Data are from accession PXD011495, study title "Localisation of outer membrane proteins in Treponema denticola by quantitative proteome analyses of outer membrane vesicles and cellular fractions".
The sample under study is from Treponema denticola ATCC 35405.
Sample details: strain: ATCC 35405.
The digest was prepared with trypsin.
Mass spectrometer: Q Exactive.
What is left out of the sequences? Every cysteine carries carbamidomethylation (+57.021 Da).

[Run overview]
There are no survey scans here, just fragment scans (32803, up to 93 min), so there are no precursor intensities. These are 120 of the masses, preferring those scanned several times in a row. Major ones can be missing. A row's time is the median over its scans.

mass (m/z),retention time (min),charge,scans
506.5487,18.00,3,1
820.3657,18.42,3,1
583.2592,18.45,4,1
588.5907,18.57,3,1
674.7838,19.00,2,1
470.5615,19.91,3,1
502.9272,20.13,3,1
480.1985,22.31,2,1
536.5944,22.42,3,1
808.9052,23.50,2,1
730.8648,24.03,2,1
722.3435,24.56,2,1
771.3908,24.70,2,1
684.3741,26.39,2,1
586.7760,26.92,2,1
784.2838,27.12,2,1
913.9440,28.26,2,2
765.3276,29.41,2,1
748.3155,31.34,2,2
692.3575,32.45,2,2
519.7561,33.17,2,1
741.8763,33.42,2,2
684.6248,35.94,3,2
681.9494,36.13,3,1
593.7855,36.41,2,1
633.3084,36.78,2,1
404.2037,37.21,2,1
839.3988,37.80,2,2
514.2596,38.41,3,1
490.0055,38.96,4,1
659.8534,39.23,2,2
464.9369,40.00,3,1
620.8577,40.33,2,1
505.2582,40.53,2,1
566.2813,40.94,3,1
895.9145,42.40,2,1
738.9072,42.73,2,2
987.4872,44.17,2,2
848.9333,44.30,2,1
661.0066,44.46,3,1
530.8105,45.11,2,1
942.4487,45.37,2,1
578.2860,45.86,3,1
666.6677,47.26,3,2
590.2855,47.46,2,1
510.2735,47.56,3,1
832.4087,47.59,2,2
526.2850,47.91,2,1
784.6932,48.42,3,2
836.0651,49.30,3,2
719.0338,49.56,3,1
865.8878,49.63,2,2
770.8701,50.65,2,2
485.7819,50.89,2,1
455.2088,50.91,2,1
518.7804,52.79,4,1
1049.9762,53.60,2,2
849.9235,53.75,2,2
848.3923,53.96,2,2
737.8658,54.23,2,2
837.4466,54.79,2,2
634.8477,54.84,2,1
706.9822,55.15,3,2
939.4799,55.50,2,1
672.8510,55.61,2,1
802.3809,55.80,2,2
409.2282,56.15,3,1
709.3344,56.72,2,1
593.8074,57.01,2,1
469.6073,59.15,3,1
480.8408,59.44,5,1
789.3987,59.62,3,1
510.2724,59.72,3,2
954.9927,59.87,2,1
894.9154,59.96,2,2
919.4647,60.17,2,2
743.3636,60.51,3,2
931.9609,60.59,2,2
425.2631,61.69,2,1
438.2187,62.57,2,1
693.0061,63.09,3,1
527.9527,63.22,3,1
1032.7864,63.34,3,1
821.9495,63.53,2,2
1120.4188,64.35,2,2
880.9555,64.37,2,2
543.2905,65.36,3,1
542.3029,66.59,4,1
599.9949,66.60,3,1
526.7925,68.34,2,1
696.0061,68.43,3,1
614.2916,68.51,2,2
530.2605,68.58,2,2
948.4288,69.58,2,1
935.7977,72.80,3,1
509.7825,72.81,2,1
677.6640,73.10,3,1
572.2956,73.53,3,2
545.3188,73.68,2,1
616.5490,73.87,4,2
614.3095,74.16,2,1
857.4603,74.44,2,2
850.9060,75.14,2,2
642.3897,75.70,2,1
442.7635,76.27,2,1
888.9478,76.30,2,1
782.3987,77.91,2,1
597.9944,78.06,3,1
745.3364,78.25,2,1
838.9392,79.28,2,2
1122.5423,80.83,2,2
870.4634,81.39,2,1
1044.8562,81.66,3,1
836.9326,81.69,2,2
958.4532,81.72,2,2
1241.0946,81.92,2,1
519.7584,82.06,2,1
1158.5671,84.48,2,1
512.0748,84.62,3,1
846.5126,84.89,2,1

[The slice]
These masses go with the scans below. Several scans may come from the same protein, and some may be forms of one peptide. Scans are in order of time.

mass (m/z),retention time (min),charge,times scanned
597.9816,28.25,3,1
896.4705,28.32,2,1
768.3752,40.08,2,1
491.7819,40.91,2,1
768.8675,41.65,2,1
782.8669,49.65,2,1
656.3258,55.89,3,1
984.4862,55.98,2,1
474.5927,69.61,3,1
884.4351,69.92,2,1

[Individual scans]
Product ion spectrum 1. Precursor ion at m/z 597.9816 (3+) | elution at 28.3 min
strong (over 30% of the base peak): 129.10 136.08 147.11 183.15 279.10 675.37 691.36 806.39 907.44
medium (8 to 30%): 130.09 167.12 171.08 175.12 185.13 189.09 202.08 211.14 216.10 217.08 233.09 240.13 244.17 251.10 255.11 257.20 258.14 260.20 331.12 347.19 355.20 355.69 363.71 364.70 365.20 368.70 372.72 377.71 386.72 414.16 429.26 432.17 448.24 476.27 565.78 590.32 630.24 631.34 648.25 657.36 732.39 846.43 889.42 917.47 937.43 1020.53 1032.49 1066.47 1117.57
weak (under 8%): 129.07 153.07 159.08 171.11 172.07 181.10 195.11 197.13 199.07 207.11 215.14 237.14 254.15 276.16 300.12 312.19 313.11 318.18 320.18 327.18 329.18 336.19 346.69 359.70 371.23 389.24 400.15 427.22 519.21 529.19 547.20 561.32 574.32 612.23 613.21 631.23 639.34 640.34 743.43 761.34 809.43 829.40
Possible peptides: {"KKESTTPITDTNSEIK": "firm, 99%"}
Source protein: Conserved domain protein (TDE_1615, Q73M94)
Assigned peaks: 129.10 [b2 2+]; 130.09 [y1-NH3]; 147.11 [y1]; 257.20 [b2]; 260.20 [y2]; 312.19 [TPI internal]; 313.11 [DTN-H2O internal]; 329.18 [b6-H2O 2+]; 331.12 [DTN internal]; 371.23 [y3-H2O]; 377.71 [b7-H2O 2+]; 386.72 [b7 2+]; 389.24 [y3]; 427.22 [PITD internal]; 432.17 [TDTN internal]; 476.27 [y4]; 574.32 [b5]; 590.32 [y5]; 657.36 [b6-H2O]; 675.37 [b6]; 691.36 [y6]; 806.39 [y7]; 889.42 [y8-H2O]; 907.44 [y8]; 1020.53 [y9]; 1117.57 [y10]

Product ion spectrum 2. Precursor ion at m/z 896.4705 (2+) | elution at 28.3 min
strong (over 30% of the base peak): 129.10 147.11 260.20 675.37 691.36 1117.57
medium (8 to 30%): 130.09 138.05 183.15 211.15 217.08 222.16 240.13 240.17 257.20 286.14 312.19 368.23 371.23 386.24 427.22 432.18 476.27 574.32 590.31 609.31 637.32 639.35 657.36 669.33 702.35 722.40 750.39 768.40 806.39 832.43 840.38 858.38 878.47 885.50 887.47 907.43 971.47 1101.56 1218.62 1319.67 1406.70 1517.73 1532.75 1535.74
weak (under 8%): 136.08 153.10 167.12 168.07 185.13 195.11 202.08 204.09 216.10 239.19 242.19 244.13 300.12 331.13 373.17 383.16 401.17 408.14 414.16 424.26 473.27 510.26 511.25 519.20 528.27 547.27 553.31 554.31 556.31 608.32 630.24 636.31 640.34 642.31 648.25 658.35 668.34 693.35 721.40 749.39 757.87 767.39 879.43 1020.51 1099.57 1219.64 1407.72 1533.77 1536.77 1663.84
Same neutral mass as scan 1, at another charge and at about the same time. Shared peaks include that scan's y2, y4, y5, y6, y7, y8, y9 and y10.
Possible peptides: {"KKESTTPITDTNSEIK": "firm, 99%"}
Source protein: Conserved domain protein (TDE_1615, Q73M94)
Assigned peaks: 129.10 [y1-H2O]; 130.09 [y1-NH3]; 147.11 [y1]; 183.15 [PI-CO internal]; 202.08 [NS internal]; 211.15 [PI internal]; 216.10 [TN internal]; 217.08 [ES internal]; 239.19 [b2-H2O]; 240.17 [b2-NH3]; 242.19 [y2-H2O]; 257.20 [b2]; 260.20 [y2]; 312.19 [TPI internal]; 331.13 [DTN internal]; 368.23 [b3-H2O]; 371.23 [y3-H2O]; 386.24 [b3]; 427.22 [PITD internal]; 432.18 [TDTN internal]; 473.27 [b4]; 476.27 [y4]; 528.27 [PITDT internal]; 556.31 [b5-H2O]; 574.32 [b5]; 590.31 [y5]; 642.31 [PITDTN internal]; 657.36 [b6-H2O]; 675.37 [b6]; 691.36 [y6]; 693.35 [b13-H2O 2+]; 702.35 [b13 2+]; 757.87 [b14-H2O 2+]; 806.39 [y7]; 832.43 [y15 2+]; 885.50 [b8]; 887.47 [p-H2O 2+]; 907.43 [y8]; 1020.51 [y9]; 1099.57 [y10-H2O]; 1101.56 [b10]; 1117.57 [y10]; 1218.62 [y11]; 1319.67 [y12]; 1406.70 [y13]; 1517.73 [y14-H2O]; 1532.75 [b14]; 1535.74 [y14]; 1663.84 [y15]

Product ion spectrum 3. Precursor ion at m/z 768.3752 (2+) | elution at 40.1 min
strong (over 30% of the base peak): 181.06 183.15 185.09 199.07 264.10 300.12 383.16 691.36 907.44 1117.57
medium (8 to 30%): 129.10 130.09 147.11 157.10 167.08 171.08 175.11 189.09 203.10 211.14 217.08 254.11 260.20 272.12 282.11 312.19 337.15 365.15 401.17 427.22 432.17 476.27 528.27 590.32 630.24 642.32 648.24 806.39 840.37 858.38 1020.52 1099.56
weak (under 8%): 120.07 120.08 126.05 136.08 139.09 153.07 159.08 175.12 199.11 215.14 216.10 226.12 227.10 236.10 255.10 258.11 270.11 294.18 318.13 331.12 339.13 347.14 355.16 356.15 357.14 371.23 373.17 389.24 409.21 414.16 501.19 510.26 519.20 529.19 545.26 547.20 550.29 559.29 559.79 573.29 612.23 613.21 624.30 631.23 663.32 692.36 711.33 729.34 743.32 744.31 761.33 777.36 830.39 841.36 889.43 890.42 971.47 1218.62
Compared with scan 1, the neutral mass is about 256.19 Da lighter. Recurring here: that scan's y3, y4, y5, y6, y7, y8, y9 and y10. Shifted by that mass: that scan's b5 to 318.13 (b3 here).
Possible peptides: {"ESTTPITDTNSEIK": "firm, 99%"}
Source protein: Conserved domain protein (TDE_1615, Q73M94)
Assigned peaks: 129.10 [y1-H2O]; 130.09 [y1-NH3]; 147.11 [y1]; 175.11 [TT-CO internal]; 183.15 [PI-CO internal]; 185.09 [TT-H2O internal]; 189.09 [a2]; 199.07 [b2-H2O]; 199.11 [TP internal]; 203.10 [TT internal]; 211.14 [PI internal]; 215.14 [IT internal]; 216.10 [TN internal]; 217.08 [b2]; 260.20 [y2]; 294.18 [TPI-H2O internal]; 300.12 [b3-H2O]; 312.19 [TPI internal]; 318.13 [b3]; 331.12 [DTN internal]; 371.23 [y3-H2O]; 389.24 [y3]; 401.17 [b4-H2O]; 427.22 [PITD internal]; 432.17 [TDTN internal]; 476.27 [y4]; 550.29 [y10-H2O 2+]; 559.29 [y10 2+]; 559.79 [y10 2+ isotope]; 590.32 [y5]; 691.36 [y6]; 806.39 [y7]; 889.43 [y8-H2O]; 907.44 [y8]; 1020.52 [y9]; 1099.56 [y10-H2O]; 1117.57 [y10]; 1218.62 [y11]

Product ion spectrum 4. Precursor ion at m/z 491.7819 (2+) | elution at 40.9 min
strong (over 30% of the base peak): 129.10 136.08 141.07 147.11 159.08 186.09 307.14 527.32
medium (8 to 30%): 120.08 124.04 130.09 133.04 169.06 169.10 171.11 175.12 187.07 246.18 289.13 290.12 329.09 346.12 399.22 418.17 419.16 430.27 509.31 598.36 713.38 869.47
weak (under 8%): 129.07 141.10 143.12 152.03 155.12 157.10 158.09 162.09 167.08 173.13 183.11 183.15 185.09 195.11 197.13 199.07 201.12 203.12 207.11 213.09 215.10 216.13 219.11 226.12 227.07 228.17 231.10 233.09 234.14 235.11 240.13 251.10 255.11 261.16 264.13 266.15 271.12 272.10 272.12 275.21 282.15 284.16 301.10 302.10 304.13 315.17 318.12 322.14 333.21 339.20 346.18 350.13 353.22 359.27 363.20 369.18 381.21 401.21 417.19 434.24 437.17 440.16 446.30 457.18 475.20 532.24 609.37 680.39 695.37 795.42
Possible peptides: {"IGVDAPPSVK": "firm, 99%"}
Source protein: Translational regulator CsrA (csrA, Q73K67)
Assigned peaks: 129.10 [y1-H2O]; 130.09 [y1-NH3]; 143.12 [a2]; 147.11 [y1]; 171.11 [b2]; 228.17 [y2-H2O]; 246.18 [y2]; 264.13 [PPS-H2O internal]; 266.15 [APP internal]; 272.12 [GVD internal]; 282.15 [PPS internal]; 284.16 [PSV internal]; 333.21 [y3]; 381.21 [PPSV internal]; 430.27 [y4]; 509.31 [y5-H2O]; 527.32 [y5]; 598.36 [y6]; 695.37 [y7-H2O]; 713.38 [y7]; 795.42 [y8-NH3]; 869.47 [y9]

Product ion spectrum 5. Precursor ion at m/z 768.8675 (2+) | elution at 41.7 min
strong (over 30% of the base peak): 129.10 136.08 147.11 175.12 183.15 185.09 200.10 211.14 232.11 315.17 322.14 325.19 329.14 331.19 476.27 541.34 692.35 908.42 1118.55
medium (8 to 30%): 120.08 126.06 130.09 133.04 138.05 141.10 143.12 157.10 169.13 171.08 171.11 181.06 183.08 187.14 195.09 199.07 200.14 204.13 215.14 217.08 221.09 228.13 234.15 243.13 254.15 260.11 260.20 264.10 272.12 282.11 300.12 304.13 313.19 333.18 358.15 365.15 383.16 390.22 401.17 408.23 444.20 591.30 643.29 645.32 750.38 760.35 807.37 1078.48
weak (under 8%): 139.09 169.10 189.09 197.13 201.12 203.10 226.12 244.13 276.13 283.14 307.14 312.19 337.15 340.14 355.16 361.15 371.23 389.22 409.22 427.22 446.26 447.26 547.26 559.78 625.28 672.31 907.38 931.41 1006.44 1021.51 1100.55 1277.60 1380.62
Compared with scan 3, the neutral mass is about 0.98 Da heavier. The peaks in common include that scan's b2, y1, y2 and y4. Moved by the same mass: that scan's y5 to 591.30, y6 to 692.35, y7 to 807.37, y8 to 908.42, y9 to 1021.51.
Possible peptides: {"ESTTPITDTN(deam)SEIK": "firm, 99%"}
Source protein: Conserved domain protein (TDE_1615, Q73M94)
Assigned peaks: 129.10 [y1-H2O]; 130.09 [y1-NH3]; 147.11 [y1]; 189.09 [a2]; 199.07 [b2-H2O]; 217.08 [b2]; 260.20 [y2]; 300.12 [b3-H2O]; 312.19 [TPI internal]; 371.23 [y3-H2O]; 401.17 [b4-H2O]; 427.22 [PITD internal]; 476.27 [y4]; 559.78 [y10 2+]; 591.30 [y5]; 643.29 [PITDTN(deam) internal]; 692.35 [y6]; 760.35 [p-NH3 2+]; 807.37 [y7]; 908.42 [y8]; 1021.51 [y9]; 1100.55 [y10-H2O]; 1118.55 [y10]

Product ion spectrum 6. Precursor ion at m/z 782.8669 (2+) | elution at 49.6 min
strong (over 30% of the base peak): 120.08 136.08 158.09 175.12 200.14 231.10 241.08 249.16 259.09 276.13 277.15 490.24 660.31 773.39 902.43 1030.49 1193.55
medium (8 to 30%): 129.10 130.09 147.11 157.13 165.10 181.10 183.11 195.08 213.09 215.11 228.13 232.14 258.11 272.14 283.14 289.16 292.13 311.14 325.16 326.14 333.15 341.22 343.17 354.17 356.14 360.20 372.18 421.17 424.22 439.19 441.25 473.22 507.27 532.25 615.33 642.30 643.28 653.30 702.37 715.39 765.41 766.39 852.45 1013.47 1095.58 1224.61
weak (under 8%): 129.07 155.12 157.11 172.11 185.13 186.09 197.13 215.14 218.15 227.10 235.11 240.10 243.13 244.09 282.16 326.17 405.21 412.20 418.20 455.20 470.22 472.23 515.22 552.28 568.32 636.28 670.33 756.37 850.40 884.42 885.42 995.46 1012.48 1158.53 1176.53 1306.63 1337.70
Possible peptides: {"EEIYQEIQNENR": "firm, 99%"}
Source protein: Translational regulator CsrA (csrA, Q73K67)
Assigned peaks: 136.08 [imm Y]; 157.11 [y1-H2O]; 158.09 [y1-NH3]; 175.12 [y1]; 215.14 [EI-CO internal]; 231.10 [a2]; 240.10 [QE-H2O internal]; 241.08 [b2-H2O]; 243.13 [EI internal]; 244.09 [NE internal]; 249.16 [IY-CO internal]; 258.11 [QE internal]; 259.09 [b2]; 272.14 [y2-NH3]; 277.15 [IY internal]; 289.16 [y2]; 292.13 [YQ internal]; 354.17 [b3-H2O]; 372.18 [b3]; 405.21 [IYQ internal]; 418.20 [y3]; 421.17 [YQE internal]; 515.22 [y4-NH3]; 532.25 [y4]; 642.30 [y5-H2O]; 643.28 [y5-NH3]; 660.31 [y5]; 756.37 [y6-NH3]; 773.39 [y6]; 884.42 [y7-H2O]; 885.42 [y7-H2O isotope]; 902.43 [y7]; 1012.48 [y8-H2O]; 1013.47 [y8-NH3]; 1030.49 [y8]; 1176.53 [y9-NH3]; 1193.55 [y9]; 1306.63 [y10]

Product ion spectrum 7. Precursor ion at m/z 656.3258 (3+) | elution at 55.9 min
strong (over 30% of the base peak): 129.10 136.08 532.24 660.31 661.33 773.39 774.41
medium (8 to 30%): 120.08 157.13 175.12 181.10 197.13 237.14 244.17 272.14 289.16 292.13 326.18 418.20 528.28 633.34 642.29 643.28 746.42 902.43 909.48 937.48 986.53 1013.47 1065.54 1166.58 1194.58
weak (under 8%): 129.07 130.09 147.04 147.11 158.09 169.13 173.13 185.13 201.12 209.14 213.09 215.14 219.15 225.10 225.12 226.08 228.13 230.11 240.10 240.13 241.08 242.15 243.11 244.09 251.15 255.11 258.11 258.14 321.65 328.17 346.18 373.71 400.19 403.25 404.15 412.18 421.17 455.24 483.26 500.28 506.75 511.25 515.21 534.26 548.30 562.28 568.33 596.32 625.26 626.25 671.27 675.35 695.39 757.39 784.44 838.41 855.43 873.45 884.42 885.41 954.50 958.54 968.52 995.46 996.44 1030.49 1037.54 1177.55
Against scan 6, this peptide measures about 402.24 Da heavier. Recurring here: that scan's y1, y2, y3, y4, y5, y6, y7 and y8. Moved by the same mass: scan 6's b2 to 661.33 (b5 here), b3 to 774.41 (b6 here).
Possible peptides: {"VFREEIYQEIQNENR": "firm, 99%"}
Source protein: Translational regulator CsrA (csrA, Q73K67)
Assigned peaks: 120.08 [imm F]; 136.08 [imm Y]; 158.09 [y1-NH3]; 175.12 [y1]; 219.15 [a2]; 226.08 [NE-H2O internal]; 230.11 [QE-CO internal]; 240.10 [QE-H2O internal]; 242.15 [IQ internal]; 243.11 [QN internal]; 244.09 [NE internal]; 258.11 [QE internal]; 272.14 [y2-NH3]; 289.16 [y2]; 292.13 [YQ internal]; 321.65 [y5-H2O 2+]; 400.19 [y3-H2O]; 403.25 [b3]; 418.20 [y3]; 421.17 [YQE internal]; 506.75 [y8-H2O 2+]; 528.28 [REEI internal]; 532.24 [y4]; 534.26 [EIYQ internal]; 633.34 [a5]; 642.29 [y5-H2O]; 643.28 [y5-NH3]; 660.31 [y5]; 661.33 [b5]; 746.42 [a6]; 757.39 [b6-NH3]; 773.39 [y6]; 774.41 [b6]; 884.42 [y7-H2O]; 902.43 [y7]; 909.48 [a7]; 937.48 [b7]; 1013.47 [y8-NH3]; 1030.49 [y8]; 1037.54 [a8]; 1065.54 [b8]; 1166.58 [a9]; 1177.55 [b9-NH3]; 1194.58 [b9]

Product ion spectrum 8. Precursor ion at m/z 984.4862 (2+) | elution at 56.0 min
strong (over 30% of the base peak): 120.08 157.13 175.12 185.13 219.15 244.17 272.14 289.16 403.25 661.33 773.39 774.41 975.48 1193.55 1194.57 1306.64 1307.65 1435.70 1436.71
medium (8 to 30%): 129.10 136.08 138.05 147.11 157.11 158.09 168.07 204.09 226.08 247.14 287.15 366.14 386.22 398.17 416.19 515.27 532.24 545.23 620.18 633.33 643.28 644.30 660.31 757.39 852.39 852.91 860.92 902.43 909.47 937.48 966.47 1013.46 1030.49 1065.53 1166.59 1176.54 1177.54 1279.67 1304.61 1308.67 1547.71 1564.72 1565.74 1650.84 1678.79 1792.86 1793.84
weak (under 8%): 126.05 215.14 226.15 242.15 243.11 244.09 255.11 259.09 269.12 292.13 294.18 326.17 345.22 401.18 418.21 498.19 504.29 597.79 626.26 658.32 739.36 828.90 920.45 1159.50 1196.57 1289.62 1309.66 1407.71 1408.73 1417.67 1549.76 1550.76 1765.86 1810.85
Possible peptides: {"VFREEIYQEIQNENR with an M+1 precursor": "firm, 99%"}
Source protein: Translational regulator CsrA (csrA, Q73K67)
Assigned peaks: 120.08 [imm F]; 136.08 [imm Y]; 157.11 [y1-H2O]; 158.09 [y1-NH3]; 175.12 [y1]; 219.15 [a2]; 226.08 [NE-H2O internal]; 242.15 [IQ internal]; 243.11 [QN internal]; 244.09 [NE internal]; 247.14 [b2]; 259.09 [EE internal]; 272.14 [y2-NH3]; 289.16 [y2]; 292.13 [YQ internal]; 386.22 [b3-NH3]; 401.18 [y3-NH3]; 403.25 [b3]; 418.21 [y3]; 515.27 [b4-NH3]; 532.24 [y4]; 597.79 [b9 2+]; 633.33 [a5]; 643.28 [y5-NH3]; 644.30 [b5-NH3]; 660.31 [y5]; 661.33 [b5]; 757.39 [b6-NH3]; 773.39 [y6]; 774.41 [b6]; 852.39 [y13-NH3 2+]; 860.92 [y13 2+]; 902.43 [y7]; 920.45 [b7-NH3]; 937.48 [b7]; 975.48 [p-NH3 2+]; 1013.46 [y8-NH3]; 1030.49 [y8]; 1065.53 [b8]; 1166.59 [a9]; 1176.54 [y9-NH3]; 1177.54 [b9-NH3]; 1193.55 [y9]; 1194.57 [b9]; 1279.67 [a10]; 1289.62 [y10-NH3]; 1306.64 [y10]; 1307.65 [b10]; 1417.67 [y11-H2O]; 1547.71 [y12-NH3]; 1549.76 [b12]; 1550.76 [b12 isotope]; 1564.72 [y12]; 1565.74 [y12 isotope]; 1678.79 [b13]; 1792.86 [b14]

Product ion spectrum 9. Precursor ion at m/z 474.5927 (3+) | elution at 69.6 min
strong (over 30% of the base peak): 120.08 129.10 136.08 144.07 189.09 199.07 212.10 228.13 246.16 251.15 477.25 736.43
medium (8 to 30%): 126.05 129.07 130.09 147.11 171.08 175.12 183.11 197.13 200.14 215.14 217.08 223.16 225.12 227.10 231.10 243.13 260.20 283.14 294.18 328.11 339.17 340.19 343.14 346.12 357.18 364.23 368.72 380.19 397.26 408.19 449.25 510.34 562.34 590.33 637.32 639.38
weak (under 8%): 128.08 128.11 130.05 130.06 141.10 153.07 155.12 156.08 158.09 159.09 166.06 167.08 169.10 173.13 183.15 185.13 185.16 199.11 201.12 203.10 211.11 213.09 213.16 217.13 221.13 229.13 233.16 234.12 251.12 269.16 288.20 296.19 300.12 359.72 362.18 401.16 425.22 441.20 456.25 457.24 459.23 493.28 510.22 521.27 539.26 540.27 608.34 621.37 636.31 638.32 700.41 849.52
Possible peptides: {"DTELNLPELHIK": "firm, 99%"}
Source protein: Translational regulator CsrA (csrA, Q73K67)
Assigned peaks: 129.10 [y1-H2O]; 130.09 [y1-NH3]; 147.11 [y1]; 189.09 [a2]; 199.07 [b2-H2O]; 217.08 [b2]; 260.20 [y2]; 328.11 [b3-H2O]; 339.17 [ELN-H2O internal]; 340.19 [LPE internal]; 346.12 [b3]; 357.18 [ELN internal]; 359.72 [y6-H2O 2+]; 362.18 [ELH-H2O internal]; 364.23 [LHI internal]; 368.72 [y6 2+]; 380.19 [ELH internal]; 397.26 [y3]; 441.20 [b4-H2O]; 477.25 [PELH internal]; 493.28 [ELHI internal]; 510.34 [y4]; 590.33 [PELHI internal]; 621.37 [y5-H2O]; 639.38 [y5]; 736.43 [y6]; 849.52 [y7]

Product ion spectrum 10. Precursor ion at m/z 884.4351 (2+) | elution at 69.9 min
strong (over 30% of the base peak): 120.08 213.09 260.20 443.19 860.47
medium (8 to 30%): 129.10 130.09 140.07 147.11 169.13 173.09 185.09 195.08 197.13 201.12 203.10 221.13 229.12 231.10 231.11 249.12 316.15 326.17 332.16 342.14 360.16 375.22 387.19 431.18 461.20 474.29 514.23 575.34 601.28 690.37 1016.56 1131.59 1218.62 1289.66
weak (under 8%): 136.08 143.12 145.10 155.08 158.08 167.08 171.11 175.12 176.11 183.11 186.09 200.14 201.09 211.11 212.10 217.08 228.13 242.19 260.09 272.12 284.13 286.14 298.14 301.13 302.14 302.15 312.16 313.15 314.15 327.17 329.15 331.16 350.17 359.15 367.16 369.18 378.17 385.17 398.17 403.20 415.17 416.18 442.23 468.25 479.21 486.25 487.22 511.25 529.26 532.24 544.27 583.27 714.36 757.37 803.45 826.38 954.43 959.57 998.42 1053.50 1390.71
Possible peptides: {"ETFTASDGVGIDTVDLK": "firm, 99%"}
Source protein: Conserved domain protein (TDE_1615, Q73M94)
Assigned peaks: 120.08 [imm F]; 129.10 [y1-H2O]; 130.09 [y1-NH3]; 143.12 [GI-CO internal]; 145.10 [TA-CO internal]; 147.11 [y1]; 155.08 [TA-H2O internal]; 171.11 [GI internal]; 173.09 [TA internal]; 183.11 [TV-H2O internal]; 201.12 [TV internal]; 203.10 [a2]; 213.09 [b2-H2O]; 217.08 [DT internal]; 221.13 [TF-CO internal]; 229.12 [ID internal]; 231.10 [b2]; 231.11 [TF-H2O internal]; 242.19 [y2-H2O]; 249.12 [TF internal]; 260.09 [SDG internal]; 260.20 [y2]; 272.12 [DGV internal]; 298.14 [DTV-H2O internal]; 316.15 [DTV internal]; 329.15 [DGVG internal]; 350.17 [a3]; 359.15 [SDGV internal]; 360.16 [b3-H2O]; 375.22 [y3]; 378.17 [b3]; 387.19 [GIDT internal]; 431.18 [DTVD internal]; 461.20 [b4-H2O]; 474.29 [y4]; 532.24 [b5-H2O]; 575.34 [y5]; 690.37 [y6]; 803.45 [y7]; 860.47 [y8]; 1016.56 [y10]; 1131.59 [y11]; 1218.62 [y12]; 1289.66 [y13]; 1390.71 [y14]

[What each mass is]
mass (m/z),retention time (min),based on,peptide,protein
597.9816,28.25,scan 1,KKESTTPITDTNSEIK,Conserved domain protein (Q73M94)
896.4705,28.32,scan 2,KKESTTPITDTNSEIK,Conserved domain protein (Q73M94)
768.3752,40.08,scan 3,ESTTPITDTNSEIK,Conserved domain protein (Q73M94)
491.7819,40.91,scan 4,IGVDAPPSVK,csrA
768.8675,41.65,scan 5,ESTTPITDTN(deam)SEIK,Conserved domain protein (Q73M94)
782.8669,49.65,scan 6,EEIYQEIQNENR,csrA
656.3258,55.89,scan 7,VFREEIYQEIQNENR,csrA
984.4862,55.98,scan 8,VFREEIYQEIQNENR with an M+1 precursor,csrA
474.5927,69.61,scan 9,DTELNLPELHIK,csrA
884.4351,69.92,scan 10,ETFTASDGVGIDTVDLK,Conserved domain protein (Q73M94)

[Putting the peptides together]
- Scans 1, 2, 3, 5 and 10: 3 peptides of Conserved domain protein (TDE_1615, Q73M94). These scans cover residues 92-108 and 118-133 of its 133 residues.
- Scans 4, 6, 7, 8 and 9: 4 peptides of Translational regulator CsrA (csrA, Q73K67). These scans cover residues 32-56 and 62-73 of its 75 residues.